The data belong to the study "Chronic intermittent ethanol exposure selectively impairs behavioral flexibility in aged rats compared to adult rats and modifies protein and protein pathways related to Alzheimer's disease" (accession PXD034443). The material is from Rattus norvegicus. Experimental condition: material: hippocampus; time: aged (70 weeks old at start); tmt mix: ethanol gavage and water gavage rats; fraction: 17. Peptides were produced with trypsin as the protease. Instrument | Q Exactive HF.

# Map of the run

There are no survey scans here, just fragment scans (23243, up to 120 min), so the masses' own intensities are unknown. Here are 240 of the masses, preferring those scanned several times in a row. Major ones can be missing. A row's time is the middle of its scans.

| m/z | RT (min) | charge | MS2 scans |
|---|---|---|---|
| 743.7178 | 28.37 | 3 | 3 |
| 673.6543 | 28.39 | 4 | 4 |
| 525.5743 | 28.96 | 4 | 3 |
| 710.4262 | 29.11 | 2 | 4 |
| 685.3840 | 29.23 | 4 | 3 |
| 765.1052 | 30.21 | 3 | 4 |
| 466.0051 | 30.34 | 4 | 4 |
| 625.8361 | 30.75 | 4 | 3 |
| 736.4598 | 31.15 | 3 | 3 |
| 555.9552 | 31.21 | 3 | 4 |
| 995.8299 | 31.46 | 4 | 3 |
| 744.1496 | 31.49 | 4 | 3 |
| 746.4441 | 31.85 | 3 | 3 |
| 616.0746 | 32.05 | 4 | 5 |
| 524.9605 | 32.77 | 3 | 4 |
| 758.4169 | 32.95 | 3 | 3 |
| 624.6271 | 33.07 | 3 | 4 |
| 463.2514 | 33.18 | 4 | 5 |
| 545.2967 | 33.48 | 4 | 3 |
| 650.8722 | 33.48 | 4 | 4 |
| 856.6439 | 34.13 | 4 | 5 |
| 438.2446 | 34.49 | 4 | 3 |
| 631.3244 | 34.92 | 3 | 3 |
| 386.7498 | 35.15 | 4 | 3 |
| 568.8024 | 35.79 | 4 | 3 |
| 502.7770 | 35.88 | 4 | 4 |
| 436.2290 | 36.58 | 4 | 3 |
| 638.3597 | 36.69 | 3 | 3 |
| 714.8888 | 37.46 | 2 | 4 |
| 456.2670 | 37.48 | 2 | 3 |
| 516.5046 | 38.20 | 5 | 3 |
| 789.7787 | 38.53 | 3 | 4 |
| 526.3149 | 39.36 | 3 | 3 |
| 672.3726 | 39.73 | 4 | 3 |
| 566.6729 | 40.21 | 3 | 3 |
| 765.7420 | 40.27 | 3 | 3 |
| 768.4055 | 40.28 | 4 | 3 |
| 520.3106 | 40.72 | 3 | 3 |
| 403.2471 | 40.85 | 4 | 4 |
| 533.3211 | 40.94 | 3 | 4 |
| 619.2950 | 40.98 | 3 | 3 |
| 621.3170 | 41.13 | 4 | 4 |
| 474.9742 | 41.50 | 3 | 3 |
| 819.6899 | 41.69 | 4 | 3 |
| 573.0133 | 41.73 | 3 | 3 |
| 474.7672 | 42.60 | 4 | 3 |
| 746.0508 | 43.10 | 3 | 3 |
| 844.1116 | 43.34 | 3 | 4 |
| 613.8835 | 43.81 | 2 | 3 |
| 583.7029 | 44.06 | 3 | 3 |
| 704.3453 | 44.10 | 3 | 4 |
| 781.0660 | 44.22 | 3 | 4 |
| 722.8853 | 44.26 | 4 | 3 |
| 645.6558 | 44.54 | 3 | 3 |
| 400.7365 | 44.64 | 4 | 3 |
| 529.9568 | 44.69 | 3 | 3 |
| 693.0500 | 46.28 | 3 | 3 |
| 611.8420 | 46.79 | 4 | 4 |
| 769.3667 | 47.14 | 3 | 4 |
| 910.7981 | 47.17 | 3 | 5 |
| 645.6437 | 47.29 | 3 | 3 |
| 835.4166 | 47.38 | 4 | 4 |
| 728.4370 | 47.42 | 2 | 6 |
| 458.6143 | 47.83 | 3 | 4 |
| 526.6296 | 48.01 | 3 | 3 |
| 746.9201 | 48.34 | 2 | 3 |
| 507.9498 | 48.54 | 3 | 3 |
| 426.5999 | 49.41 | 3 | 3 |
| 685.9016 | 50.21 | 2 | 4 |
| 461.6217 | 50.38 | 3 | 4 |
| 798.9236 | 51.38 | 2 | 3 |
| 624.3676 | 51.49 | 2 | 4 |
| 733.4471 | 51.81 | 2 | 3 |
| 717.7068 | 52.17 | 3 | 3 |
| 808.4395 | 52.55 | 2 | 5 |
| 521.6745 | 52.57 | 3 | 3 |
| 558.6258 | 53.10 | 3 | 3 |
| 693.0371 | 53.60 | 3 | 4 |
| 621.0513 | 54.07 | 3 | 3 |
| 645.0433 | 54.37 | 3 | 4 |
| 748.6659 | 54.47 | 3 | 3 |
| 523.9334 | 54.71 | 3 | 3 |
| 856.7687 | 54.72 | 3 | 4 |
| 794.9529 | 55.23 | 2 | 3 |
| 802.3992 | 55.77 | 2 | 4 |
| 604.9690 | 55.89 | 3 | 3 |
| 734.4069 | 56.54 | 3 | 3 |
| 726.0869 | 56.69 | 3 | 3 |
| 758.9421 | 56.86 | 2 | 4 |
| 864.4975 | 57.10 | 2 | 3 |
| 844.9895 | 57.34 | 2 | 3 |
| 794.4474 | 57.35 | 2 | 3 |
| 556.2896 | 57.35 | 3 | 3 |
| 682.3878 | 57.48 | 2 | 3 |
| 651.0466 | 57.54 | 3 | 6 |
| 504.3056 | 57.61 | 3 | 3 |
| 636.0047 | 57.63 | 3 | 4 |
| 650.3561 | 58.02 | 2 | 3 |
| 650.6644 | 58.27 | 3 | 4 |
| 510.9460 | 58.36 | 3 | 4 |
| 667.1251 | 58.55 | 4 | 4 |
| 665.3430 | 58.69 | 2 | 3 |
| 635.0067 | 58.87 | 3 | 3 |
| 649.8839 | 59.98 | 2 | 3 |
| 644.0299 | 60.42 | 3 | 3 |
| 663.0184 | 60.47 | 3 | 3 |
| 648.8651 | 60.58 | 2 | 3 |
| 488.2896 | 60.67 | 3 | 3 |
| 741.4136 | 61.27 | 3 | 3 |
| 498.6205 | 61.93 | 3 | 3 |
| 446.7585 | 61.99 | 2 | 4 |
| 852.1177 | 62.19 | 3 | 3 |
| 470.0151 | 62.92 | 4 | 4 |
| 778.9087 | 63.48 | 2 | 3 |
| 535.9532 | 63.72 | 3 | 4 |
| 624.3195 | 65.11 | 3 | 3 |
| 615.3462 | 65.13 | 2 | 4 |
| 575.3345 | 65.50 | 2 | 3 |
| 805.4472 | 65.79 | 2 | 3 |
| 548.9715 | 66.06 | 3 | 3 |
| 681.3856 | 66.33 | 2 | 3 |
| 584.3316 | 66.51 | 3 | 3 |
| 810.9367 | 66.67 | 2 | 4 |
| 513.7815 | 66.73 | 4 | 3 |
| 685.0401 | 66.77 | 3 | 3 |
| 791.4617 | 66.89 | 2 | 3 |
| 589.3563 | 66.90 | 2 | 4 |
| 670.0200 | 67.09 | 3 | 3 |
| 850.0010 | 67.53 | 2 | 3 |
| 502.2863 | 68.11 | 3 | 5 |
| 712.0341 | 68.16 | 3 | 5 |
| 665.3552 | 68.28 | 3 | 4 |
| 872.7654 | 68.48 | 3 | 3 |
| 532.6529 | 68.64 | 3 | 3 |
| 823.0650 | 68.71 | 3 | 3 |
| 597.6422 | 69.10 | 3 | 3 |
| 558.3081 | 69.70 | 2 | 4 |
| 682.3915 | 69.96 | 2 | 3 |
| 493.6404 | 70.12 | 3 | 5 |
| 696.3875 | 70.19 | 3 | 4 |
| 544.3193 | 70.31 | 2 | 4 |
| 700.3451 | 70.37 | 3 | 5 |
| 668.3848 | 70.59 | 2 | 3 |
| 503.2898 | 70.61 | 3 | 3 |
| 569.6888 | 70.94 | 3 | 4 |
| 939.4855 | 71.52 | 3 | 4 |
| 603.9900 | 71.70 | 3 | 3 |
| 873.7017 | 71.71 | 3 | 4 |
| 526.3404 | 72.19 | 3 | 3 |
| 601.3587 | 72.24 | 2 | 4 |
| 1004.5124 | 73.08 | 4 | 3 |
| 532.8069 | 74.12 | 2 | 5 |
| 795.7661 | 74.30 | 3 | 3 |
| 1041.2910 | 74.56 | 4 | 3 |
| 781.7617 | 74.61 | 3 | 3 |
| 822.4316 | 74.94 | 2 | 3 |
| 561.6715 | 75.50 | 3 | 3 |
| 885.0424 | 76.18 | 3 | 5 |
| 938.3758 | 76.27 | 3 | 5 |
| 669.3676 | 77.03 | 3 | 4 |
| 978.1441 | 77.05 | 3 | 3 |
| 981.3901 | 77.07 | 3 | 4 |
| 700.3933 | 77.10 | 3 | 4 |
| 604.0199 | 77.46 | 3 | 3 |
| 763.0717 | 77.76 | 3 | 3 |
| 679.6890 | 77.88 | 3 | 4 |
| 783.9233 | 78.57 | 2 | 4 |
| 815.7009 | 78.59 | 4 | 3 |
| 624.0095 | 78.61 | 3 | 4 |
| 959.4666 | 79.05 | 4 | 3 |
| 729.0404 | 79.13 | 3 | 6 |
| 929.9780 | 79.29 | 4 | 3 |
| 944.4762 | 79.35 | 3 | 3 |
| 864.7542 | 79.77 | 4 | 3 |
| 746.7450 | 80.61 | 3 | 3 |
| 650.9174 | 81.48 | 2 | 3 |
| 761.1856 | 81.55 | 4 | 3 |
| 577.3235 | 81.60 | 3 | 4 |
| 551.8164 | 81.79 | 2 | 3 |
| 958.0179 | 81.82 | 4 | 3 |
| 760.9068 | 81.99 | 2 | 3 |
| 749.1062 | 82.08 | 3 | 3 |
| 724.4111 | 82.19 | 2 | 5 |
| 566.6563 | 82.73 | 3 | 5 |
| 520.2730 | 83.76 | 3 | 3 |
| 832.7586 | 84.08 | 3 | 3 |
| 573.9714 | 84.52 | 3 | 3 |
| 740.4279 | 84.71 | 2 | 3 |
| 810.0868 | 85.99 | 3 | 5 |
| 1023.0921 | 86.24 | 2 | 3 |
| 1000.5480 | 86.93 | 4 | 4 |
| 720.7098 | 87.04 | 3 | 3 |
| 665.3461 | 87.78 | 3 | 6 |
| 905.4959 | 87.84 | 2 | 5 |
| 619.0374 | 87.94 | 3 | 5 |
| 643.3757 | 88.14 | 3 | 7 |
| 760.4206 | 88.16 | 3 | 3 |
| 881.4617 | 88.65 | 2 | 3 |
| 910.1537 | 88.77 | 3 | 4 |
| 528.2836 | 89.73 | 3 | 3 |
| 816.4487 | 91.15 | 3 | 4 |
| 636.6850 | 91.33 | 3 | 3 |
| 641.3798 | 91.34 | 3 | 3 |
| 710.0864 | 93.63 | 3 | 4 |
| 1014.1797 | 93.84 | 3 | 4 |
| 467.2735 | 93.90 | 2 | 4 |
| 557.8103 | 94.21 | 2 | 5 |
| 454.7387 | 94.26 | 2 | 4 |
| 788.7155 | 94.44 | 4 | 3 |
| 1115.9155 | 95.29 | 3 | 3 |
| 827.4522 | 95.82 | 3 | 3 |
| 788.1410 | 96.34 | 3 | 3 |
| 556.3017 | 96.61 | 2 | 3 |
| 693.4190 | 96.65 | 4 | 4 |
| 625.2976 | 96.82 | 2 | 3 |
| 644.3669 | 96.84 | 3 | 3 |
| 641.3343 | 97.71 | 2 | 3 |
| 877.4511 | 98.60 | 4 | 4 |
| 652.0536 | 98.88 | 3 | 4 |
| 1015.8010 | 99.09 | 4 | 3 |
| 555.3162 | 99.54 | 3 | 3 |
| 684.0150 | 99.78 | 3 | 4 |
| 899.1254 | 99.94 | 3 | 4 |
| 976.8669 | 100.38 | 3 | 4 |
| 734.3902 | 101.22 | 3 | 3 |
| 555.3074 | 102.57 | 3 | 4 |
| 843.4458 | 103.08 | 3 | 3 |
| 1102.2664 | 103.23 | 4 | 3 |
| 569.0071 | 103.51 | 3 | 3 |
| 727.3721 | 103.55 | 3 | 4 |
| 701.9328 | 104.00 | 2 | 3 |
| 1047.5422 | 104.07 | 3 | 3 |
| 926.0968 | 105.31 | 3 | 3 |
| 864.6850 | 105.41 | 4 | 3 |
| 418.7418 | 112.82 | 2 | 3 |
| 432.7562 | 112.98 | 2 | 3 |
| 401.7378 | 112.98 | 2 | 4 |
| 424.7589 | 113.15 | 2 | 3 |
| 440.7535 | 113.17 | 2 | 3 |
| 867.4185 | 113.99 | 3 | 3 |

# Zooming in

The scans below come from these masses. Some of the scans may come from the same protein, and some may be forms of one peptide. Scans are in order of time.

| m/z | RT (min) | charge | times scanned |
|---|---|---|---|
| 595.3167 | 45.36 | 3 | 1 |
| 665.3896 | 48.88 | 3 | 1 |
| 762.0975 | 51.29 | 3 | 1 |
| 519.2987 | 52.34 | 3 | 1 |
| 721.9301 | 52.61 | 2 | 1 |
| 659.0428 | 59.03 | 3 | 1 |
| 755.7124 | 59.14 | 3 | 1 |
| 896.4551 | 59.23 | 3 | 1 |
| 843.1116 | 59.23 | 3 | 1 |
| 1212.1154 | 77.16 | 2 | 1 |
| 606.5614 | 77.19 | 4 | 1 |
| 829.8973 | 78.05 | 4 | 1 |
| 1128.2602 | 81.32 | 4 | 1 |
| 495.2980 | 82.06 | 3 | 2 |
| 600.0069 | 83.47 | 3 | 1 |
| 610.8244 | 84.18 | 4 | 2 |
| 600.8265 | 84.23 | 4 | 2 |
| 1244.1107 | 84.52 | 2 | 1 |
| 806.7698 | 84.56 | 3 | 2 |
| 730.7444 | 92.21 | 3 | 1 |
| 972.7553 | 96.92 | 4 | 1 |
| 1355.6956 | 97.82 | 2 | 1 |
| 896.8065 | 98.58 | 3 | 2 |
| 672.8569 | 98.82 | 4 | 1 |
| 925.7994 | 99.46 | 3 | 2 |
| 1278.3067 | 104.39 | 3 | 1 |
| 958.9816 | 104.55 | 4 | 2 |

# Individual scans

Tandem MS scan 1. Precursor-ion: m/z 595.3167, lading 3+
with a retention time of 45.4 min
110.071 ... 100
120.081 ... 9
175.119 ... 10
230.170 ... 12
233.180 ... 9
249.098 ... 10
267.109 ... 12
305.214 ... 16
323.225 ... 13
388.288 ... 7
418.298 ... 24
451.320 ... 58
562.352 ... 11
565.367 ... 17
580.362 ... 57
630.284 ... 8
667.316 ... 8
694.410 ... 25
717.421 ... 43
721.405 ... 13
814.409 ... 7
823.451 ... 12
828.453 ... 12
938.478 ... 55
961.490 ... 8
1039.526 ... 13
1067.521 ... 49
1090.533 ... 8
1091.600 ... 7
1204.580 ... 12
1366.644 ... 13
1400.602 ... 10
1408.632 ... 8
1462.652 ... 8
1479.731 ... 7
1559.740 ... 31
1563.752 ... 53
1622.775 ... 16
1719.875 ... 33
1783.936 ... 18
Ions assigned: 110.071 Imm-H | 451.320 y1 | 580.362 y2 | 938.478 b5 | 1067.521 b6 | 717.421 y3 | 694.410 b3 | 418.298 b1 | 1783.936 p | 565.367 b2 | 305.214 whole tag | 1039.526 a6 | 1366.644 y8 | 823.451 b4 | 1204.580 b7 | 828.453 y4-18 | 267.109 EH internal | 562.352 y2-18 | 249.098 EH-18 internal | 120.081 Imm-F | 961.490 y5 | 1090.533 y6 | 667.316 b8^2+
Ranked matches:
1. (+304.21)-LFEEDEHEK(+304.21), 0.99
From: Paralemmin A kinase anchor protein (Pakap, A0A8I6A5A3)

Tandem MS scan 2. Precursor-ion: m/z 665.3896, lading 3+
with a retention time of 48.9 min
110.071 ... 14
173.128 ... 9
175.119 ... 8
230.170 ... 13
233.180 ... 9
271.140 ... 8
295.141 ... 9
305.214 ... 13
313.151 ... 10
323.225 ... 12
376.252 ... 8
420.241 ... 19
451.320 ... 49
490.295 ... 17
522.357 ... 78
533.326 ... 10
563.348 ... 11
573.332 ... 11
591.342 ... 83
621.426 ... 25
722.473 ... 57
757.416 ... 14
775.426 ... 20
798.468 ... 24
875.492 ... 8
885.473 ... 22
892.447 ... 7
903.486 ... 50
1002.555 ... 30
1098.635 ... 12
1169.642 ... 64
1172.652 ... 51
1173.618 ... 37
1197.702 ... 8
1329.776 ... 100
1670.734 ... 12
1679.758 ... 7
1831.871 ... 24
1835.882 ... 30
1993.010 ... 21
Ions assigned: 591.342 b3 | 522.357 y2 | 722.473 y4 | 903.486 b6 | 451.320 y1 | 1173.618 b9 | 1002.555 b7 | 621.426 y3 | 885.473 b6-18 | 775.426 b5 | 490.295 b2 | 757.416 b5-18 | 305.214 whole tag | 563.348 a3 | 573.332 b3-18 | 313.151 NTP internal | 295.141 NTP-18 internal | 271.140 VNG internal | 376.252 b1 | 875.492 a6
Ranked matches:
1. (+304.21)-ANTPSQVNGVTVAK(+304.21), 0.99
From: Myb-binding protein 1A (Mybbp1a, O35821)

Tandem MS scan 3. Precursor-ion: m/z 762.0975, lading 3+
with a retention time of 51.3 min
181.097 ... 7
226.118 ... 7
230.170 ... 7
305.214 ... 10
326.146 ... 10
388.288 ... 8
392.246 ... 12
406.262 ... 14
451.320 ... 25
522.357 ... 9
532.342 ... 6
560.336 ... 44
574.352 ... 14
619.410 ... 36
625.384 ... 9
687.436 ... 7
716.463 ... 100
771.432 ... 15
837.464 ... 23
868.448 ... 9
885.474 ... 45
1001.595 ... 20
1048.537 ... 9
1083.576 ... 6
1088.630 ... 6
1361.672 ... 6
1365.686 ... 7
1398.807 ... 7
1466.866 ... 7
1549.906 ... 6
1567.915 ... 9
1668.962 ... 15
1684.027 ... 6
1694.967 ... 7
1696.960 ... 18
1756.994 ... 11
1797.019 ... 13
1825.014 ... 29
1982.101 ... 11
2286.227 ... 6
Ions assigned: 716.463 y4 | 885.474 b6 | 560.336 b3 | 619.410 y3 | 451.320 y1 | 1001.595 y7 | 771.432 b5 | 392.246 b1 | 305.214 whole tag | 326.146 PNN internal | 868.448 b6-17 | 522.357 y2 | 1088.630 y8 | 1083.576 b8 | 532.342 a3
Ranked matches:
1. (+304.21)-SPAPNNPTLSPSTPPAK(+304.21), 0.99
From: Myb-binding protein 1A (Mybbp1a, O35821)

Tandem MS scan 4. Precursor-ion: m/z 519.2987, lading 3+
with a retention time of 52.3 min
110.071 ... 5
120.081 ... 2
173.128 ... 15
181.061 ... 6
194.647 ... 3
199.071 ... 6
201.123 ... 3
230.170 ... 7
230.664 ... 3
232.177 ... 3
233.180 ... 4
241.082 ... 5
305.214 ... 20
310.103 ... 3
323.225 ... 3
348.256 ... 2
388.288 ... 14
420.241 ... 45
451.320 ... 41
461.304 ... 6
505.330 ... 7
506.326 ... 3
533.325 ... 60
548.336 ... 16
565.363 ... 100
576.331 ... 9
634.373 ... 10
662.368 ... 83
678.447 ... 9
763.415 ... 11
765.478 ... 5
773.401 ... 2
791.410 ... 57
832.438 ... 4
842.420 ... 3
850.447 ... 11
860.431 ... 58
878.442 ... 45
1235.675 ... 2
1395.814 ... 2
Ions assigned: 565.363 y2 | 662.368 b3 | 533.325 b2 | 860.431 b5-18 | 791.410 b4 | 420.241 b1 | 878.442 b5 | 451.320 y1 | 305.214 whole tag | 548.336 y2-17 | 173.128 SI-28 internal | 763.415 a4 | 850.447 a5 | 634.373 a3 | 678.447 y3 | 505.330 a2 | 765.478 y4 | 201.123 SI internal | 773.401 b4-18
Ranked matches:
1. (+304.21)-DLEESINK(+304.21), 0.99
From: Cytoplasmic linker associated protein 1 (Clasp1, F1LNQ9)

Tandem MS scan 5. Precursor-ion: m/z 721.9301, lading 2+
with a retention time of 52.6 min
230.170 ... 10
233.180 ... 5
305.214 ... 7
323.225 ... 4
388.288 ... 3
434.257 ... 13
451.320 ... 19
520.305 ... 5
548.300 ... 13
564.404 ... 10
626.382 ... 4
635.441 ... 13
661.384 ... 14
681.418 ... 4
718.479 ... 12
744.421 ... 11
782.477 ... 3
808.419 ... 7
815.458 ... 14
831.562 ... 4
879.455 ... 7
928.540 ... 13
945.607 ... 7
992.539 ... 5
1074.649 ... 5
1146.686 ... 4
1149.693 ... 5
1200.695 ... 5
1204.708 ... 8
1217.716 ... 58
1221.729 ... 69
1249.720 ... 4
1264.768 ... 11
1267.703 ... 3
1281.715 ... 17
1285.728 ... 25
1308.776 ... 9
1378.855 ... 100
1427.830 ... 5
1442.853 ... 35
Ions assigned: 1442.853 p | 451.320 y1 | 661.384 b3 | 815.458 b5-64 | 635.441 y3 | 548.300 b2 | 928.540 b6-64 | 434.257 b1 | 718.479 y4-64 | 744.421 b4-64 | 564.404 y2 | 808.419 b4 | 879.455 b5 | 305.214 whole tag | 945.607 y6-64 | 992.539 b6 | 520.305 a2 | 831.562 y5-64 | 782.477 y4
Ranked matches:
1. (+304.21)-ENLM(+15.99)ALK(+304.21), 0.99
From: Palmitoyl-protein thioesterase 1 (Ppt1, P45479)

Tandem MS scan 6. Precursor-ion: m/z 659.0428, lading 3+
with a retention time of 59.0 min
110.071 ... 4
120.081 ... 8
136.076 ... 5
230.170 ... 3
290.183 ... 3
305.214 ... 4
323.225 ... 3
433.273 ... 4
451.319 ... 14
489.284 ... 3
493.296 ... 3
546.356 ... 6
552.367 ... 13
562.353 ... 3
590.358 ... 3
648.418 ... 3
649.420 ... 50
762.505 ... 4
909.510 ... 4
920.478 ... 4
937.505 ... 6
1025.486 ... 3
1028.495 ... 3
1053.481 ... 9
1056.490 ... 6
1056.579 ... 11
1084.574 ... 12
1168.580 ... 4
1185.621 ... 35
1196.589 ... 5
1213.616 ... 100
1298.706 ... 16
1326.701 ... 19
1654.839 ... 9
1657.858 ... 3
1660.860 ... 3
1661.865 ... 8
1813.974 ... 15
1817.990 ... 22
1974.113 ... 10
Ions assigned: 1213.616 b7 | 649.420 y3 | 1185.621 a7 | 1326.701 b8 | 1298.706 a8 | 451.319 y1 | 552.367 y2 | 1084.574 b6 | 1056.579 a6 | 120.081 Imm-F | 937.505 b5 | 136.076 Imm-Y | 1196.589 b7-17 | 920.478 b5-17 | 762.505 y4 | 305.214 whole tag | 909.510 a5 | 590.358 b2
Ranked matches:
1. (+304.21)-REPSYFEIPTK(+304.21), 0.99
From: Centrosomal protein 170 (Cep170, A0A0G2K315)

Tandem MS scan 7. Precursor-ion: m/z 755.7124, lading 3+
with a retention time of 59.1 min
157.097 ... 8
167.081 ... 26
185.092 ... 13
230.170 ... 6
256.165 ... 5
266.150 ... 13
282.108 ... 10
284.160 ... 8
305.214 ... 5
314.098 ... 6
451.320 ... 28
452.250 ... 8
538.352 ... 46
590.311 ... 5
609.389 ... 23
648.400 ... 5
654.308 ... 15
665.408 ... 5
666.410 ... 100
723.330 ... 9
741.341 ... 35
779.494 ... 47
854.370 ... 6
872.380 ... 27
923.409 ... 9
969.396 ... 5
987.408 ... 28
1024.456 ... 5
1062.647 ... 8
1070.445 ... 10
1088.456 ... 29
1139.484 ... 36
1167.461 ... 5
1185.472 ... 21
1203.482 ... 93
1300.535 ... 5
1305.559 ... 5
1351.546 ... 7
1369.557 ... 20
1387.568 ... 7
Ions assigned: 666.410 y4 | 1203.482 b8 | 779.494 y5 | 538.352 y2 | 1139.484 b8-64 | 741.341 b4 | 1088.456 b7 | 987.408 b6 | 451.320 y1 | 872.380 b5 | 167.081 PS-18 internal | 609.389 y3 | 1185.472 b8-18 | 1369.557 b10-18 | 654.308 b3 | 266.150 PSV-18 internal | 185.092 PS internal | 1070.445 b7-18 | 923.409 b6-64 | 723.330 b4-18 | 452.250 b1 | 284.160 PSV internal | 157.097 PS-28 internal | 1062.647 y8 | 1387.568 b10 | 854.370 b5-18 | 969.396 b6-18 | 590.311 b3-64 | 1300.535 b9 | 305.214 whole tag | 1024.456 b7-64 | 648.400 y4-18
Ranked matches:
1. (+304.21)-M(+15.99)SDSMDTDPSVLGASK(+304.21), 0.99
From: Ras-related protein Rab-3B (Rab3b, Q63941)

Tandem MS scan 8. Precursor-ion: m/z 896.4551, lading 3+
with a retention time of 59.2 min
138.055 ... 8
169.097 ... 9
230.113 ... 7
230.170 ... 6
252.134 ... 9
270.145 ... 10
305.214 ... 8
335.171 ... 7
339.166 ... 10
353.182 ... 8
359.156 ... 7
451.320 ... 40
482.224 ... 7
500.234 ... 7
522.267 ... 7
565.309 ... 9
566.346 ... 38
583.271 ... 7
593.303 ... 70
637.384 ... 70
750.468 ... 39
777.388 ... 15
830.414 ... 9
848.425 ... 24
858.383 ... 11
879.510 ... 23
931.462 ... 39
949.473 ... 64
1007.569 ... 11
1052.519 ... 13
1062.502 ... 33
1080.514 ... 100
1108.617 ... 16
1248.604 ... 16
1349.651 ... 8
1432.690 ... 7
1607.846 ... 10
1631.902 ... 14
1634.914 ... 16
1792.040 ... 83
Ions assigned: 1080.514 b8 | 637.384 y3 | 593.303 b3 | 949.473 b7 | 451.320 y1 | 750.468 y4 | 931.462 b7-18 | 566.346 y2 | 1062.502 b8-18 | 848.425 b6 | 879.510 y5 | 1108.617 y7 | 1248.604 b10 | 777.388 b5 | 1052.519 a8 | 1007.569 y6 | 1607.846 y12 | 270.145 PAT internal | 169.097 AP internal | 252.134 PAT-18 internal | 565.309 a3 | 830.414 b6-18 | 1349.651 b11 | 305.214 whole tag | 359.156 ETQ internal | 1432.690 b12-18 | 230.113 TQ internal | 522.267 b2 | 500.234 PATTE internal
Ranked matches:
1. (+304.21)-C(+57.02)GAPSATMPATTETQEIADK(+304.21), 0.99
From: Cystatin-B (Cstb, P01041)

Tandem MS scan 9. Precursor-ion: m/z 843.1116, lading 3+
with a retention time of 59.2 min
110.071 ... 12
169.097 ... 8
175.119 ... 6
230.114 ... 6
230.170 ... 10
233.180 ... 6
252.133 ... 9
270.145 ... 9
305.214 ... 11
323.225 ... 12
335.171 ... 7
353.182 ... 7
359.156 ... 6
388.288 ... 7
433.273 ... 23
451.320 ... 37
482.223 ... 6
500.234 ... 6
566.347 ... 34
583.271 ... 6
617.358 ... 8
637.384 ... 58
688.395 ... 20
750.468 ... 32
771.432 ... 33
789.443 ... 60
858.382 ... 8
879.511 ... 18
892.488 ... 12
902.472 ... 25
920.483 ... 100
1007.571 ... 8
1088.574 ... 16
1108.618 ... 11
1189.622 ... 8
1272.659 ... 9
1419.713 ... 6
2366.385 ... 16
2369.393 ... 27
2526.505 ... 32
Compared with scan 8, this peptide measures about 160.03 Da lighter. Shared peaks include that scan's y1, y2, y3, y4, y5, y6 and y7. Shifted by that mass: that scan's b3 to 433.273 (b2 here), b5 to 617.358 (b4 here), b6 to 688.395 (b5 here), b7 to 789.443 (b6 here), b8 to 920.483 (b7 here).
Ions assigned: 920.483 b7 | 789.443 b6 | 637.384 y3 | 451.320 y1 | 566.347 y2 | 771.432 b6-18 | 750.468 y4 | 902.472 b7-18 | 433.273 b2 | 688.395 b5 | 879.511 y5 | 1088.574 b9 | 892.488 a7 | 305.214 whole tag | 1108.618 y7 | 270.145 PAT internal | 1272.659 b11-18 | 252.133 PAT-18 internal | 1189.622 b10 | 169.097 AP internal | 617.358 b4 | 1007.571 y6 | 359.156 ETQ internal | 1419.713 b12 | 500.234 PATTE internal | 230.114 TQ internal
Ranked matches:
1. (+304.21)-GAPSATMPATTETQEIADK(+304.21), 0.99
From: Cystatin-B (Cstb, P01041)

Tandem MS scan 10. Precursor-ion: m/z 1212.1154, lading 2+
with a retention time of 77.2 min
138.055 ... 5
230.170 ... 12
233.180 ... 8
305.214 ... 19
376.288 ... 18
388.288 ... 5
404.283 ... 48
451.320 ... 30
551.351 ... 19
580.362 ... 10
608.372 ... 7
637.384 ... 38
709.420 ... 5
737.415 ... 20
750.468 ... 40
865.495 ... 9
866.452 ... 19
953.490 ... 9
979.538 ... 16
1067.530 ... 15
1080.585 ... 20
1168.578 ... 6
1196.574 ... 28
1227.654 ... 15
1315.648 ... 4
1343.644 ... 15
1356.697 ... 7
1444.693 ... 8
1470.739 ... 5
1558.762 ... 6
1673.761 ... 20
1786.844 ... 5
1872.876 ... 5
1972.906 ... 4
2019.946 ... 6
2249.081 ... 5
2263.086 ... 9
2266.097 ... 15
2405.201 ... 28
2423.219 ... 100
Ions assigned: 2423.219 p | 404.283 b1 | 750.468 y4 | 637.384 y3 | 451.320 y1 | 1196.574 b8 | 737.415 b4 | 1673.761 b12 | 1080.585 y7 | 305.214 whole tag | 866.452 b5 | 551.351 b2 | 376.288 a1 | 979.538 y6 | 1227.654 y8 | 1067.530 b7 | 1343.644 b9 | 580.362 y2 | 953.490 b6 | 865.495 y5 | 1444.693 b10 | 608.372 b3 | 1356.697 y9 | 2019.946 y15 | 1168.578 a8 | 1470.739 y10 | 1786.844 b13 | 709.420 a4 | 1872.876 y14 | 1315.648 a9 | 1972.906 b15
Ranked matches:
1. (+304.21)-VFGEESNEFTNDLGEK(+304.21), 0.99
From: inositol-1,4-bisphosphate 1-phosphatase (Inpp1, A0ABK0LV86)

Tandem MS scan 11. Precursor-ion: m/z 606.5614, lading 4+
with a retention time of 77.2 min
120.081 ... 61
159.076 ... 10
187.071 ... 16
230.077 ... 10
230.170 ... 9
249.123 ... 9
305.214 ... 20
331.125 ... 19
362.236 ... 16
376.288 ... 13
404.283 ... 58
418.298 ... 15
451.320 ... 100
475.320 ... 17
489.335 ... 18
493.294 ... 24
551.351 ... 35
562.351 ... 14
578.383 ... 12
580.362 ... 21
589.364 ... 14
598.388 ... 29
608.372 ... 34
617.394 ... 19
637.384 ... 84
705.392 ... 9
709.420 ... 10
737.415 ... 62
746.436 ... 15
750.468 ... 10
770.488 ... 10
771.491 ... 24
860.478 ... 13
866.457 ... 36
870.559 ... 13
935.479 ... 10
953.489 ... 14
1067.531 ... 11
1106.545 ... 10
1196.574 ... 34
Same neutral mass as scan 10, in a different charge state and at about the same time. Recurring here: that scan's b5, b6, b7, b8, y1, y2, y3 and y4.
Ions assigned: 451.320 y1 | 637.384 y3 | 737.415 b4 | 120.081 Imm-F | 404.283 b1 | 866.457 b5 | 551.351 b2 | 608.372 b3 | 1196.574 b8 | 580.362 y2 | 305.214 whole tag | 331.125 ESN internal | 187.071 GE internal | 953.489 b6 | 562.351 y2-18 | 376.288 a1 | 1067.531 b7 | 709.420 a4 | 750.468 y4 | 935.479 b6-18 | 230.077 ND internal | 159.076 GE-28 internal | 249.123 FT internal
Ranked matches:
1. (+304.21)-VFGEESNEFTNDLGEK(+304.21), 0.99
From: inositol-1,4-bisphosphate 1-phosphatase (Inpp1, A0ABK0LV86)

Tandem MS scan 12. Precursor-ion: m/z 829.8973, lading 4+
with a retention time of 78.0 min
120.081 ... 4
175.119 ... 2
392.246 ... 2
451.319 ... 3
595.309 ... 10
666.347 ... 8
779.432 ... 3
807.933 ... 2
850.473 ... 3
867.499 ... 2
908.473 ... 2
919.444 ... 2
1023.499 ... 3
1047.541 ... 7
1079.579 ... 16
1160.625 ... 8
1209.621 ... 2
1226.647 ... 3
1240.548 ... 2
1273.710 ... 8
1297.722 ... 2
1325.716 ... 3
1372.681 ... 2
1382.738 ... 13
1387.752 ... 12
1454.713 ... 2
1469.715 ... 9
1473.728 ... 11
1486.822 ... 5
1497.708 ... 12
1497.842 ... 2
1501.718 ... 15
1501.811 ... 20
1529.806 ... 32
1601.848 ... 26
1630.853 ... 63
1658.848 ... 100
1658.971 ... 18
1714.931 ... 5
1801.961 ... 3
Ions assigned: no assignments
Ranked matches: none found

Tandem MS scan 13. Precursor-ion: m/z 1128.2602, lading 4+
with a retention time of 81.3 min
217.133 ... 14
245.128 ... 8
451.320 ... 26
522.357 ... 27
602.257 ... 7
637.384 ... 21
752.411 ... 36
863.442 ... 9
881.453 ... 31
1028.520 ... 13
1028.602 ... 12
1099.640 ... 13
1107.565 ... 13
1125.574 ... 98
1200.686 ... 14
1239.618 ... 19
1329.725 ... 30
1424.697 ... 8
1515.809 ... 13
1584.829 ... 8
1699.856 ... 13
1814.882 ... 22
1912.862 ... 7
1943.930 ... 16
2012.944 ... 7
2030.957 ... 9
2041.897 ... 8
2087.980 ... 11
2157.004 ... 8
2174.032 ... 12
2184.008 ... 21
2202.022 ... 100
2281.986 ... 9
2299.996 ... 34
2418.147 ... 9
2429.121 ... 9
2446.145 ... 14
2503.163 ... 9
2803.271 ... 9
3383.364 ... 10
Ions assigned: no assignments
Ranked matches: no peptide assigned

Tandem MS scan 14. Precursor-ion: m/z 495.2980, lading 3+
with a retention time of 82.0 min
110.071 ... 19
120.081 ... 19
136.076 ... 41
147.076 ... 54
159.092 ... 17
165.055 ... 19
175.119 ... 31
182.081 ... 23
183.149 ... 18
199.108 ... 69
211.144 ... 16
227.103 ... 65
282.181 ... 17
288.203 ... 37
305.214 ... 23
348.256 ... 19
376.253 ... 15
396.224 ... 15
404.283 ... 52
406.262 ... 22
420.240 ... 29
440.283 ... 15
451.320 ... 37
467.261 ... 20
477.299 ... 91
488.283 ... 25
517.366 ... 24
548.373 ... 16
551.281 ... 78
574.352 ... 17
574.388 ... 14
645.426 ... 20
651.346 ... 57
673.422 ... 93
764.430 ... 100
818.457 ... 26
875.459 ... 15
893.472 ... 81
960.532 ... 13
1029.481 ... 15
Ions assigned: 673.422 b4 | 477.299 b2 | 147.076 y1 | 305.214 whole tag | 406.262 b1 | 645.426 a4 | 467.261 PLANA internal | 574.352 b3 | 282.181 PLA internal | 396.224 PLAN internal
Ranked matches:
1. (+304.21)-TAPVPLANAVVQ, 0.90
From: MYG1 exonuclease (Myg1, Q641W2)

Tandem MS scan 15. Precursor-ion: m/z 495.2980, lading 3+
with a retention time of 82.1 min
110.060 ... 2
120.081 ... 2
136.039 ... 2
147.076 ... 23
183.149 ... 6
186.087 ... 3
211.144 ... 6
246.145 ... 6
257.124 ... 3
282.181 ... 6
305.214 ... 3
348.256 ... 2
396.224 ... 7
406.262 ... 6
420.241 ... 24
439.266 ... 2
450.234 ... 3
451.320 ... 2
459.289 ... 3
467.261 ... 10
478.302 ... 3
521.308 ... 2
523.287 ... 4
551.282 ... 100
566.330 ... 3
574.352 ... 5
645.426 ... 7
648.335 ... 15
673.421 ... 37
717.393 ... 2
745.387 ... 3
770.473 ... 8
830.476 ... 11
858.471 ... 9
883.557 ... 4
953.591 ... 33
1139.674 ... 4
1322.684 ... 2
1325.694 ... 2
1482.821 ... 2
Same precursor as scan 14 and at about the same time. Shared peaks include scan 14's b1, b3, b4 and y1.
Ions assigned: 673.421 b4 | 147.076 y1 | 467.261 PLANA internal | 770.473 b5 | 645.426 a4 | 396.224 PLAN internal | 246.145 y2 | 406.262 b1 | 282.181 PLA internal | 574.352 b3 | 883.557 b6 | 1139.674 b9 | 566.330 PLANAV internal | 257.124 ANA internal | 478.302 PVPLA internal | 459.289 b2-18 | 305.214 whole tag
Ranked matches:
1. (+304.21)-TAPVPLANAVVQ, 0.99
From: MYG1 exonuclease (Myg1, Q641W2)

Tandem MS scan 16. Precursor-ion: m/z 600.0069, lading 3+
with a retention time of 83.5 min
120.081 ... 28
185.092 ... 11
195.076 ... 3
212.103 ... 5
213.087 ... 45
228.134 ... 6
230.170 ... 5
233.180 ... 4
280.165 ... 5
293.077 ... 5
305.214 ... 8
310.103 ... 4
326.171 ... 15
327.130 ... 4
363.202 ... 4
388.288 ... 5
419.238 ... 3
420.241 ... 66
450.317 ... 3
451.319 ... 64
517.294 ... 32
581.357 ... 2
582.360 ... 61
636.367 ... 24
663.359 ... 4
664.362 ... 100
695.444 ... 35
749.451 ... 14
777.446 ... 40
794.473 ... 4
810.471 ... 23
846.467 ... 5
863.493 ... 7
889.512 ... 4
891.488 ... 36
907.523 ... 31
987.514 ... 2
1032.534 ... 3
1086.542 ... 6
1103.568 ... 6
Ions assigned: 664.362 b3 | 420.241 b1 | 451.319 y1 | 582.360 y2 | 213.087 PD internal | 777.446 b4 | 891.488 b5 | 695.444 y3 | 517.294 b2 | 907.523 y5 | 120.081 Imm-F | 636.367 a3 | 810.471 y4 | 326.171 PDL internal | 749.451 a4 | 185.092 PD-28 internal | 305.214 whole tag | 863.493 a5 | 228.134 LN internal | 1086.542 b7-17 | 1103.568 b7 | 212.103 NP internal | 327.130 NPD internal | 889.512 y5-18
Ranked matches:
1. (+304.21)-DPFLNPDLMK(+304.21), 0.99
From: G protein subunit gamma 13 (Gng13, G3V8Y0)

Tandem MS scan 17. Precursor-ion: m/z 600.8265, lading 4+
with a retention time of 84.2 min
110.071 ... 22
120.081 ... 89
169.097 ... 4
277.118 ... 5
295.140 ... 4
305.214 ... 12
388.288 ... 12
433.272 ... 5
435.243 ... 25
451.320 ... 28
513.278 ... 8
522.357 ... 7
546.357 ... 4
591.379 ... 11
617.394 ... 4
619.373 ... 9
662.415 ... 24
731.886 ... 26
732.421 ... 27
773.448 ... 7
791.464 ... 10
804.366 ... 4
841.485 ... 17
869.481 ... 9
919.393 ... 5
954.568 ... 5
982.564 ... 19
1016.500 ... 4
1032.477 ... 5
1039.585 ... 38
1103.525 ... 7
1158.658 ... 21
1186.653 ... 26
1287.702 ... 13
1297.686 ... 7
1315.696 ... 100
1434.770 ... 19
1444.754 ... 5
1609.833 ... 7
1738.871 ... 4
Ions assigned: 1315.696 b9 | 120.081 Imm-F | 1039.585 b7 | 451.320 y1 | 732.421 b4 | 1186.653 b8 | 731.886 b10^2+ | 435.243 b5^2+ | 662.415 y4 | 110.071 Imm-H | 1158.658 a8 | 982.564 b6 | 841.485 a5 | 1287.702 a9 | 305.214 whole tag | 591.379 y3 | 791.464 y5 | 869.481 b5 | 1609.833 b11 | 522.357 y2 | 773.448 y5-18 | 1297.686 b9-18 | 433.272 b1 | 1444.754 b10-18 | 277.118 FE internal | 954.568 a6 | 1738.871 b12 | 546.357 b2 | 617.394 b3
Ranked matches:
1. (+304.21)-QLADHLGFEFFEAS(-18.01)AK(+304.21), 0.90
From: Ras-related protein Rab-3A (Rab3a, P63012)

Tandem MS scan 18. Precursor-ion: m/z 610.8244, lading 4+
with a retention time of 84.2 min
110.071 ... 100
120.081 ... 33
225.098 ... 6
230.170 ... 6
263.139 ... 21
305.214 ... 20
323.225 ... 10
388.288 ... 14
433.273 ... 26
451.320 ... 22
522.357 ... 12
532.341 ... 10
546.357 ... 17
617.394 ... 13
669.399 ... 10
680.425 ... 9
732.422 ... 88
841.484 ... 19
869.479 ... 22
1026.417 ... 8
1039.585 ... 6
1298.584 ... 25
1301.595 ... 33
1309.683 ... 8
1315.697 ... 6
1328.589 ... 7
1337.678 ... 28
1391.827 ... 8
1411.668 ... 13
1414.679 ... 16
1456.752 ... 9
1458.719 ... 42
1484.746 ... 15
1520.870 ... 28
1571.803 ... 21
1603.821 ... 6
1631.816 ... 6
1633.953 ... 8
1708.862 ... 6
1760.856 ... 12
Ions assigned: no assignments
Ranked matches: unidentified

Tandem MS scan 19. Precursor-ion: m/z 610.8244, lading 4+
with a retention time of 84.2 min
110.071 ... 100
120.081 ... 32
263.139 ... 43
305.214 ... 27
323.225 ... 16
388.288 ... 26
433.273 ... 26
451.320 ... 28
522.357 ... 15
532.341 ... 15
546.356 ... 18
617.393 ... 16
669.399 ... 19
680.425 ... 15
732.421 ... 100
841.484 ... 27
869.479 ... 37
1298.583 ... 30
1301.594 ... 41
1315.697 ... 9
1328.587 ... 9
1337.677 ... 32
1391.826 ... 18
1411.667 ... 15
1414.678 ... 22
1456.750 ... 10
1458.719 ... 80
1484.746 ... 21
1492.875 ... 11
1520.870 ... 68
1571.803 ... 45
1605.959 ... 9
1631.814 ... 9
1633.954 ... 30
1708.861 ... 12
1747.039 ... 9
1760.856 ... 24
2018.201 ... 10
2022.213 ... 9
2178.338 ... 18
Relative to scan 17, this peptide measures about 39.99 Da heavier. Recurring here: scan 17's b1, b2, b3, b4, b5, y1 and y2.
Ions assigned: 110.071 Imm-H | 732.421 b4 | 1458.719 y10 | 1571.803 y11 | 869.479 b5 | 1337.677 b9 | 120.081 Imm-F | 451.320 y1 | 305.214 whole tag | 841.484 a5 | 433.273 b1 | 1760.856 b12 | 1484.746 b10 | 546.356 b2 | 617.393 b3 | 522.357 y2 | 680.425 y4 | 1708.861 y12 | 1456.750 a10 | 1631.814 b11
Ranked matches:
1. (+304.21)-QLADHLGFEFFEASAK(+304.21) and a sodium ion in place of a proton (+21.982 Da), position not fixed by the fragments, 0.90
From: Ras-related protein Rab-3A (Rab3a, P63012)

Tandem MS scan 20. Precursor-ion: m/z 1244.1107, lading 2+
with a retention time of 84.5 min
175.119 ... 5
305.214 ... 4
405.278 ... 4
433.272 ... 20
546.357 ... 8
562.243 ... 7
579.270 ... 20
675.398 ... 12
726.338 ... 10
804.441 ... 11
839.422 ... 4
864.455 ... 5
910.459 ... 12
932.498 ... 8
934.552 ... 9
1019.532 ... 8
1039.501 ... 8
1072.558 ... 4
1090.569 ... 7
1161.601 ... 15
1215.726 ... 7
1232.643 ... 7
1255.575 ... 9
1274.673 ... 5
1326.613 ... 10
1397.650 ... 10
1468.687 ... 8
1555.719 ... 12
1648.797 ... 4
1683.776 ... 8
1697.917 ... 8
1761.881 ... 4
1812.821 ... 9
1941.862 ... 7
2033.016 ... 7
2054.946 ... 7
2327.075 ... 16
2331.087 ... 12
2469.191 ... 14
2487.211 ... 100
Ions assigned: 2487.211 p | 433.272 b1 | 579.270 y4 | 1161.601 b8 | 1555.719 y14 | 675.398 b3 | 910.459 y7 | 804.441 b4 | 1397.650 y12 | 1326.613 y11 | 726.338 y5 | 1812.821 y16 | 1255.575 y10 | 932.498 b5 | 1019.532 b6 | 1039.501 y8 | 1468.687 y13 | 1683.776 y15 | 546.357 b2 | 562.243 y4-17 | 1232.643 b9 | 2054.946 y18 | 1090.569 b7 | 1941.862 y17 | 175.119 y1 | 1072.558 b7-18 | 405.278 a1 | 839.422 y6 | 305.214 whole tag | 1648.797 b13 | 1761.881 b14
Ranked matches:
1. (+304.21)-QLEEQSAAASEEALFPFC(+57.02)R, 0.99
From: Centrosomal protein 170 (Cep170, A0A0G2K315)

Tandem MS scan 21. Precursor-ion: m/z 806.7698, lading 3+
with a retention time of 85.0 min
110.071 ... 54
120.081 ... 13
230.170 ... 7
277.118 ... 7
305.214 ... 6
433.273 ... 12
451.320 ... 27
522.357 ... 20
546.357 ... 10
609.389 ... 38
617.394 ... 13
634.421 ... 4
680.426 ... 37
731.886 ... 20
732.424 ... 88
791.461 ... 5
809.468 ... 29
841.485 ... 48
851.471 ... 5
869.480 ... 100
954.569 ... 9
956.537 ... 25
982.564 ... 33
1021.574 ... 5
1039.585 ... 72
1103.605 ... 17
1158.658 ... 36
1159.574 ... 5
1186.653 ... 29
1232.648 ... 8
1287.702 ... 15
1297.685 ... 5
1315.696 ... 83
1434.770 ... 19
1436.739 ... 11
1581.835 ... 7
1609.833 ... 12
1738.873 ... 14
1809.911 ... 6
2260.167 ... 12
Compared with scan 17, the neutral mass is about 18.01 Da heavier. Recurring here: that scan's b7, b8, b9, b10^2+, b11, b12, y1 and y2. Moved by the same mass: scan 17's y3 to 609.389, y4 to 680.426, y5 to 809.468.
Ions assigned: 869.480 b5 | 732.424 b4 | 1315.696 b9 | 1039.585 b7 | 110.071 Imm-H | 841.485 a5 | 609.389 y3 | 680.426 y4 | 1158.658 a8 | 982.564 b6 | 809.468 y5 | 1186.653 b8 | 451.320 y1 | 956.537 y6 | 522.357 y2 | 731.886 b10^2+ | 1103.605 y7 | 1287.702 a9 | 1738.873 b12 | 120.081 Imm-F | 617.394 b3 | 1609.833 b11 | 433.273 b1 | 1436.739 y10 | 546.357 b2 | 954.569 a6 | 1232.648 y8 | 1581.835 a11 | 277.118 FE internal | 305.214 whole tag | 1809.911 b13 | 851.471 b5-18 | 1297.685 b9-18 | 791.461 y5-18 | 1021.574 b7-18
Ranked matches:
1. (+304.21)-QLADHLGFEFFEASAK(+304.21), 0.99
From: Ras-related protein Rab-3A (Rab3a, P63012)

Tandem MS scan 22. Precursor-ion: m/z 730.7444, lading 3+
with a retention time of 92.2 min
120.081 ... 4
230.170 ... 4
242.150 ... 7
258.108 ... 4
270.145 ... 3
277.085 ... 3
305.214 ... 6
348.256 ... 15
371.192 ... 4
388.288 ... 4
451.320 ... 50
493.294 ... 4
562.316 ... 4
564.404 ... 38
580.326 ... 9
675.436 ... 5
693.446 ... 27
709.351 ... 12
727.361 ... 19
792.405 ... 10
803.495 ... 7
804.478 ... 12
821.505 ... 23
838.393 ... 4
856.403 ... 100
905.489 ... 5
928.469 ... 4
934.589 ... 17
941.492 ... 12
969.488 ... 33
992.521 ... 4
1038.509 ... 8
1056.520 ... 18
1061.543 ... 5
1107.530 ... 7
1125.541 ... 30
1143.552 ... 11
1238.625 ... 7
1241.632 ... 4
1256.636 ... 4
Ions assigned: 856.403 b5 | 451.320 y1 | 564.404 y2 | 969.488 b6 | 1125.541 b8-18 | 693.446 y3 | 821.505 y4 | 727.361 b4 | 1056.520 b7 | 934.589 y5 | 804.478 y4-17 | 709.351 b4-18 | 941.492 a6 | 1143.552 b8 | 792.405 b5-64 | 580.326 b3 | 1038.509 b7-18 | 803.495 y4-18 | 1238.625 b9-18 | 242.150 LQ internal | 305.214 whole tag | 905.489 b6-64 | 675.436 y3-18 | 1256.636 b9 | 258.108 QE internal | 371.192 LQE internal | 562.316 b3-18 | 992.521 b7-64 | 838.393 b5-18 | 493.294 b2 | 277.085 M(+15.99)E internal
Ranked matches:
1. (+304.21)-TSSM(+15.99)EISSILQELK(+304.21), 0.99
From: Centrosomal protein 170 (Cep170, A0A0G2K315)

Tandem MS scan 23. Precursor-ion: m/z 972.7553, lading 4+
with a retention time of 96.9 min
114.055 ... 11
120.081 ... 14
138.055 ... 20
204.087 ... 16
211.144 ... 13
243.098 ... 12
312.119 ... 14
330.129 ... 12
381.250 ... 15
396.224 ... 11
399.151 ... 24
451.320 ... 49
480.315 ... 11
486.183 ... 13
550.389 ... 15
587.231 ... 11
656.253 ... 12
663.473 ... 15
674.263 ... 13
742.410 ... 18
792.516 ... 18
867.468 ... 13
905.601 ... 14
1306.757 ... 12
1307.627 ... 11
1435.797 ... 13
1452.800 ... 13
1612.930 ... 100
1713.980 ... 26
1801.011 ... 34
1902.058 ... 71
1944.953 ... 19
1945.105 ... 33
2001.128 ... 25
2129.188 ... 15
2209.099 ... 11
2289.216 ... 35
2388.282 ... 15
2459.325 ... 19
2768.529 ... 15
Ions assigned: 1612.930 y8 | 1902.058 y11 | 451.320 y1 | 2289.216 y14 | 1801.011 y10 | 1713.980 y9 | 2001.128 y12 | 399.151 b4-18 | 2459.325 y16 | 2768.529 y19 | 381.250 PLVA internal | 2388.282 y15 | 2129.188 y13 | 312.119 b3-18 | 120.081 Imm-F | 211.144 LP internal | 674.263 b7-18 | 486.183 b5-18 | 243.098 b2 | 330.129 b3 | 587.231 b6-18 | 114.055 b1 | 480.315 PLVAV internal
Ranked matches:
1. (+42.01)-AESSSTSWELPLVAVC(+57.02)QVTSTPNK(+304.21)QENFK(+304.21), 0.99
From: Deaminated glutathione amidase (Nit1, Q7TQ94)

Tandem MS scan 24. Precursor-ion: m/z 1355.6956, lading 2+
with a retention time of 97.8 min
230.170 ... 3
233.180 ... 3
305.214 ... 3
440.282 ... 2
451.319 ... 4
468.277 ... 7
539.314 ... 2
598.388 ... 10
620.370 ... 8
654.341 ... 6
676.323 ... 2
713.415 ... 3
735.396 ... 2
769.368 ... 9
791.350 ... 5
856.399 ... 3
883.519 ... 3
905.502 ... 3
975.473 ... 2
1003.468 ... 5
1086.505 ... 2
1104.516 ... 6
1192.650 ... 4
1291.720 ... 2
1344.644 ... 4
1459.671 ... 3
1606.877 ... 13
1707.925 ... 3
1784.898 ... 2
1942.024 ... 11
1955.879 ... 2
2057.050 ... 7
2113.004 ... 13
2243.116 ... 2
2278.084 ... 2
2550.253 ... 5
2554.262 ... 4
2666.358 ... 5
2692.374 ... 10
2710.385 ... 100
Ions assigned: no assignments
Ranked matches: no peptide assigned

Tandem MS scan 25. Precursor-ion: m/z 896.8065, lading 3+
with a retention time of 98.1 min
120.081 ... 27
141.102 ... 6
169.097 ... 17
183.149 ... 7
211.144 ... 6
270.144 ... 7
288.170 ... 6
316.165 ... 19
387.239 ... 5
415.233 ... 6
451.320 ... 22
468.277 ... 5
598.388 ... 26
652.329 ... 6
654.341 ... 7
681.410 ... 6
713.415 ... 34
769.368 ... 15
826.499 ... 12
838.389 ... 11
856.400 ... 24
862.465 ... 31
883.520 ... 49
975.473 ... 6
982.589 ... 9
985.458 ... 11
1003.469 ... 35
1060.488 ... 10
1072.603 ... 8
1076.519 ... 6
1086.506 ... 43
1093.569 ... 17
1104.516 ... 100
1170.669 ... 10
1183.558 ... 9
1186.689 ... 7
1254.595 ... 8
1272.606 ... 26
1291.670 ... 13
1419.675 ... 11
Ions assigned: 1104.516 b7 | 883.520 y5 | 1086.506 b7-18 | 1003.469 b6 | 713.415 y3 | 120.081 Imm-F | 1272.606 b9 | 598.388 y2 | 856.400 b5 | 451.320 y1 | 316.165 PAF internal | 169.097 PA internal | 769.368 b4 | 826.499 y4 | 985.458 b6-18 | 1419.675 b10 | 838.389 b5-18 | 1170.669 y8 | 1183.558 b8-18 | 982.589 y6 | 1254.595 b9-18 | 270.144 TPA internal | 654.341 b3 | 975.473 a6 | 1076.519 a7 | 141.102 PA-28 internal | 415.233 PAFV internal | 468.277 b1
Ranked matches:
1. (+304.21)-YADDSFTPAFVSTVGIDFK(+304.21), 0.99
From: Ras-related protein Rab-3A (Rab3a, P63012) (or a close relative)

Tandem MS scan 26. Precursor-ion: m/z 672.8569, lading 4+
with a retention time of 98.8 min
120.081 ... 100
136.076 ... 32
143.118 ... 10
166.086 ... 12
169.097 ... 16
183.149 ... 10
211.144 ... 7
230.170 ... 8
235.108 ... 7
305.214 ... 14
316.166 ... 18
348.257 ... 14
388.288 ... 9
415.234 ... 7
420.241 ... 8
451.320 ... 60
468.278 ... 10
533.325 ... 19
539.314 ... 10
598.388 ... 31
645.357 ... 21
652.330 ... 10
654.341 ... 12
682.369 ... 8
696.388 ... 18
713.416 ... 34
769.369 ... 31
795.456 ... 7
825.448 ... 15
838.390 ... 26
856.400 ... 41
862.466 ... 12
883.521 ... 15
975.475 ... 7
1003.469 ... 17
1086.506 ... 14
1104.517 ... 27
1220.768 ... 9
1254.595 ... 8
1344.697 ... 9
The same neutral mass as scan 25, in a different charge state. Shared peaks include that scan's b4, b5, b6, b7, y1, y2, y3 and y5.
Ions assigned: 120.081 Imm-F | 451.320 y1 | 856.400 b5 | 713.416 y3 | 136.076 Imm-Y | 598.388 y2 | 769.369 b4 | 1104.517 b7 | 838.390 b5-18 | 316.166 PAF internal | 696.388 y3-17 | 1003.469 b6 | 169.097 PA internal | 883.521 y5 | 305.214 whole tag | 1086.506 b7-18 | 654.341 b3 | 468.278 b1 | 539.314 b2 | 1344.697 p^2+ | 1254.595 b9-18 | 415.234 PAFV internal | 975.475 a6 | 235.108 SF internal
Ranked matches:
1. (+304.21)-YADDSFTPAFVSTVGIDFK(+304.21), 0.99
From: Ras-related protein Rab-3A (Rab3a, P63012) (or a close relative)

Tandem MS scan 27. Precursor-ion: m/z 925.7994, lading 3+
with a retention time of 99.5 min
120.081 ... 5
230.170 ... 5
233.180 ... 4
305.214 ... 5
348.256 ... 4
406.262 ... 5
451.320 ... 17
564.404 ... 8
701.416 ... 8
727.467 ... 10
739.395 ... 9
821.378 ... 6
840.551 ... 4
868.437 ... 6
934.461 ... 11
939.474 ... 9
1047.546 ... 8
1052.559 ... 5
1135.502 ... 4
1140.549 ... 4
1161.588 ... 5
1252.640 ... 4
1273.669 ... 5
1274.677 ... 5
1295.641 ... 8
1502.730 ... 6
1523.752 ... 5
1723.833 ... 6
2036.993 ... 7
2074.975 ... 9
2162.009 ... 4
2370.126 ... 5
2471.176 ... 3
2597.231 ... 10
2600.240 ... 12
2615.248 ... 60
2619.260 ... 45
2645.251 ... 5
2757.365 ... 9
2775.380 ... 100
Ions assigned: 2775.380 p | 451.320 y1 | 2074.975 b16 | 739.395 b4 | 939.474 b6 | 701.416 y3 | 2036.993 y15 | 1502.730 b11 | 868.437 b5 | 1723.833 y12 | 1274.677 y8 13C | 305.214 whole tag | 1052.559 b7 | 1523.752 y10 | 1273.669 y8 | 120.081 Imm-F | 406.262 b1 | 2370.126 y18 | 1252.640 b9 | 2162.009 b17
Ranked matches:
1. (+304.21)-TAFDEAIAELDTLNEDSYK(+304.21) and a sodium ion in place of a proton (+21.982 Da), position not fixed by the fragments, 0.90
From: 14-3-3 protein theta (Ywhaq, P68255)

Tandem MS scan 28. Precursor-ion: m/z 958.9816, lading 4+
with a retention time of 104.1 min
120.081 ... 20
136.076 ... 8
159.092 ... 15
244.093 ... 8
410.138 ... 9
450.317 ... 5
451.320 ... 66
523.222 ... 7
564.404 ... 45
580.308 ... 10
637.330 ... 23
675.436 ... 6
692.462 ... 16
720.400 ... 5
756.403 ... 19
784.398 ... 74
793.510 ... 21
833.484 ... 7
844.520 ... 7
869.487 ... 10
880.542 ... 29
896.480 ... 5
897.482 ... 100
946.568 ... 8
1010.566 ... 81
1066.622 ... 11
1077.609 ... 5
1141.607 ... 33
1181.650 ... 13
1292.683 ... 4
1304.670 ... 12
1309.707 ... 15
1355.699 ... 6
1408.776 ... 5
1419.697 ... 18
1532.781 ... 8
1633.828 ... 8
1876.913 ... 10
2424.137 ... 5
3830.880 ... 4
Ions assigned: 897.482 b6 | 1010.566 b7 | 784.398 b5 | 451.320 y1 | 564.404 y2 | 1141.607 b8 | 880.542 y5 | 637.330 b4 | 793.510 y4 | 120.081 Imm-F | 756.403 a5 | 1419.697 b10 | 692.462 y3 | 1309.707 y8 | 159.092 Imm-W | 1181.650 y7 | 1304.670 b9 | 1066.622 y6 | 869.487 a6 | 1876.913 b14 | 580.308 b3 | 410.138 MYD internal | 1532.781 b11 | 946.568 b7-64 | 136.076 Imm-Y | 244.093 NE internal | 1633.828 b12 | 833.484 b6-64 | 523.222 LMYD internal | 675.436 y3-17 | 1355.699 b10-64 | 1408.776 y9 | 1077.609 b8-64 | 720.400 b5-64 | 1292.683 y8-17
Ranked matches:
1. (+304.21)-GAM(+15.99)GFILMYDITNEESFNAVQDWSTQIK(+304.21), 0.99
From: Ras-related protein Rab-3A (Rab3a, P63012) (or a close relative)

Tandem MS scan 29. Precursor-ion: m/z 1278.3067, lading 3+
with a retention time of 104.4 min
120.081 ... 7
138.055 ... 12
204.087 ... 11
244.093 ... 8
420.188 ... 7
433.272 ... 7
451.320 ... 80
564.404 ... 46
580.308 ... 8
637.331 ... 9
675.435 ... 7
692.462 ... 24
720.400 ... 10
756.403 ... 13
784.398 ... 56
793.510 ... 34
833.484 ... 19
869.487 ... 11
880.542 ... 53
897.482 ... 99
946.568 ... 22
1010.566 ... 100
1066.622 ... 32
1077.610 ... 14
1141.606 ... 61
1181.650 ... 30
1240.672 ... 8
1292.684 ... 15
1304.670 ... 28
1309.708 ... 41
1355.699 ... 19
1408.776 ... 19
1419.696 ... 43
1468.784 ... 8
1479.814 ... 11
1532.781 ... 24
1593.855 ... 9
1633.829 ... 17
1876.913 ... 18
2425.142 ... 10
Same neutral mass as scan 28, in a different charge state and at about the same time. Recurring here: that scan's y2, y3, y4, y5, y6, y7, y8 and y9.
Ions assigned: 1010.566 b7 | 897.482 b6 | 451.320 y1 | 1141.606 b8 | 784.398 b5 | 880.542 y5 | 564.404 y2 | 1419.696 b10 | 1309.708 y8 | 793.510 y4 | 1066.622 y6 | 1181.650 y7 | 1304.670 b9 | 1532.781 b11 | 692.462 y3 | 946.568 b7-64 | 1408.776 y9 | 1355.699 b10-64 | 833.484 b6-64 | 1876.913 b14 | 1633.829 b12 | 1292.684 y8-17 | 1077.610 b8-64 | 756.403 a5 | 869.487 a6 | 1479.814 y10 | 720.400 b5-64 | 2425.142 b19 | 637.331 b4 | 1593.855 y11 | 580.308 b3 | 244.093 NE internal | 1468.784 b11-64 | 1240.672 b9-64 | 675.435 y3-17 | 433.272 b2 | 120.081 Imm-F | 420.188 SFNA internal
Ranked matches:
1. (+304.21)-GAM(+15.99)GFILMYDITNEESFNAVQDWSTQIK(+304.21), 0.99
From: Ras-related protein Rab-3A (Rab3a, P63012) (or a close relative)

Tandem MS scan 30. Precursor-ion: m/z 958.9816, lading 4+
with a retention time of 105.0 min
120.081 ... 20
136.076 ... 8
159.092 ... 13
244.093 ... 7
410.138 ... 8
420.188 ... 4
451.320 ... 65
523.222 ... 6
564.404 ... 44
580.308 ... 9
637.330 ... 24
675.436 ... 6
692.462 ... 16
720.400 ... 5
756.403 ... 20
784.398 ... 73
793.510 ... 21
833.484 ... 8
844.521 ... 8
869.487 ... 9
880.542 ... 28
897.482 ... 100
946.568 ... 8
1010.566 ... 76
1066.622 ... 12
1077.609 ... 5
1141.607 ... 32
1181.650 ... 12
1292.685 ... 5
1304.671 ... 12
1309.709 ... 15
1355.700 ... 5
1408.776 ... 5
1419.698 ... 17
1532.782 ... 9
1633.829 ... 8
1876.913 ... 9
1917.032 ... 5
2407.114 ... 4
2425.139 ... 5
The same precursor as scan 28. Recurring here: scan 28's y2, y3, y4, y5, y6, y7, y8 and y9.
Ions assigned: 897.482 b6 | 1010.566 b7 | 784.398 b5 | 451.320 y1 | 564.404 y2 | 1141.607 b8 | 880.542 y5 | 637.330 b4 | 793.510 y4 | 756.403 a5 | 120.081 Imm-F | 1419.698 b10 | 692.462 y3 | 1309.709 y8 | 159.092 Imm-W | 1066.622 y6 | 1181.650 y7 | 1304.671 b9 | 869.487 a6 | 1876.913 b14 | 1532.782 b11 | 580.308 b3 | 833.484 b6-64 | 946.568 b7-64 | 410.138 MYD internal | 1633.829 b12 | 136.076 Imm-Y | 244.093 NE internal | 675.436 y3-17 | 523.222 LMYD internal | 1355.700 b10-64 | 1292.685 y8-17 | 1408.776 y9 | 720.400 b5-64 | 1077.609 b8-64 | 2425.139 b19 | 2407.114 b19-18 | 420.188 SFNA internal
Ranked matches:
1. (+304.21)-GAM(+15.99)GFILMYDITNEESFNAVQDWSTQIK(+304.21), 0.99
From: Ras-related protein Rab-3A (Rab3a, P63012) (or a close relative)

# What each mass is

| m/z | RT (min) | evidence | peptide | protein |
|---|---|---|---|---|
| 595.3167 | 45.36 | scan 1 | (+304.21)-LFEEDEHEK(+304.21) | Pakap |
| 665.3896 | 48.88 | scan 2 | (+304.21)-ANTPSQVNGVTVAK(+304.21) | Mybbp1a |
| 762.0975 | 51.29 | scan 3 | (+304.21)-SPAPNNPTLSPSTPPAK(+304.21) | Mybbp1a |
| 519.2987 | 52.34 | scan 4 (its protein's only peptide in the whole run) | (+304.21)-DLEESINK(+304.21) | Clasp1 (rests on one peptide) |
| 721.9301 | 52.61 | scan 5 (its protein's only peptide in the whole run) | (+304.21)-ENLM(+15.99)ALK(+304.21) | Ppt1 (rests on one peptide) |
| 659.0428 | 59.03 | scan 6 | (+304.21)-REPSYFEIPTK(+304.21) | Cep170 |
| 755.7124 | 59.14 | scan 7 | (+304.21)-M(+15.99)SDSMDTDPSVLGASK(+304.21) | Rab3b |
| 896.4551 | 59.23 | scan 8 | (+304.21)-C(+57.02)GAPSATMPATTETQEIADK(+304.21) | Cstb |
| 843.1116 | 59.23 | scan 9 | (+304.21)-GAPSATMPATTETQEIADK(+304.21) | Cstb |
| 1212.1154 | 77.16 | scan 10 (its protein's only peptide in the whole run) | (+304.21)-VFGEESNEFTNDLGEK(+304.21) | Inpp1 (rests on one peptide) |
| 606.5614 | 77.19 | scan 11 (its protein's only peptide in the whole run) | (+304.21)-VFGEESNEFTNDLGEK(+304.21) | Inpp1 (rests on one peptide) |
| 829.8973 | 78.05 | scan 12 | unassigned | - |
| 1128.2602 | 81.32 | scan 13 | unassigned | - |
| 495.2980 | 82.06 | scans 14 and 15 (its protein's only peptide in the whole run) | (+304.21)-TAPVPLANAVVQ | Myg1 (rests on one peptide) |
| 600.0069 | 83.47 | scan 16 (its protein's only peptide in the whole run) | (+304.21)-DPFLNPDLMK(+304.21) | Gng13 (rests on one peptide) |
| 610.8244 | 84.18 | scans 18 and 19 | (+304.21)-QLADHLGFEFFEASAK(+304.21) and a sodium ion in place of a proton (+21.982 Da), position not fixed by the fragments | Rab3a |
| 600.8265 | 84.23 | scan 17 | (+304.21)-QLADHLGFEFFEAS(-18.01)AK(+304.21) | Rab3a |
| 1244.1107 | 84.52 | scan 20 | (+304.21)-QLEEQSAAASEEALFPFC(+57.02)R | Cep170 |
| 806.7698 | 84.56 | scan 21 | (+304.21)-QLADHLGFEFFEASAK(+304.21) | Rab3a |
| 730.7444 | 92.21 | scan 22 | (+304.21)-TSSM(+15.99)EISSILQELK(+304.21) | Cep170 |
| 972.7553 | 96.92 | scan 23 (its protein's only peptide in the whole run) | (+42.01)-AESSSTSWELPLVAVC(+57.02)QVTSTPNK(+304.21)QENFK(+304.21) | Nit1 (rests on one peptide) |
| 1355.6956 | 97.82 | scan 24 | unassigned | - |
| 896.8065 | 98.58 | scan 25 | (+304.21)-YADDSFTPAFVSTVGIDFK(+304.21) | Rab3a (or a close relative) |
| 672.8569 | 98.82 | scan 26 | (+304.21)-YADDSFTPAFVSTVGIDFK(+304.21) | Rab3a (or a close relative) |
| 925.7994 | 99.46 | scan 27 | (+304.21)-TAFDEAIAELDTLNEDSYK(+304.21) with a sodium ion in place of a proton (+21.982 Da); the site is not settled | Ywhaq |
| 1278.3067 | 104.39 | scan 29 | (+304.21)-GAM(+15.99)GFILMYDITNEESFNAVQDWSTQIK(+304.21) | Rab3a (or a close relative) |
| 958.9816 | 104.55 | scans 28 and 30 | (+304.21)-GAM(+15.99)GFILMYDITNEESFNAVQDWSTQIK(+304.21) | Rab3a (or a close relative) |

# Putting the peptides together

- Scans 2 and 3: 2 peptides of Myb-binding protein 1A (Mybbp1a, O35821). These scans cover residues 1232-1262 of its 1344 residues.
- Scans 6, 20 and 22: 3 peptides of Centrosomal protein 170 (Cep170, A0A0G2K315). These scans cover residues 217-245 and 1530-1543 of its 1650 residues.
- Scans 8 and 9: 2 peptides of Cystatin-B (Cstb, P01041). These scans cover residues 3-22 of its 98 residues.
- Scans 17, 19, 21, 25, 26, 28, 29 and 30: 3 peptides of Ras-related protein Rab-3A (Rab3a, P63012). These scans cover residues 42-60, 94-121 and 152-167 of its 220 residues. 2 of the peptides could also come from a close relative.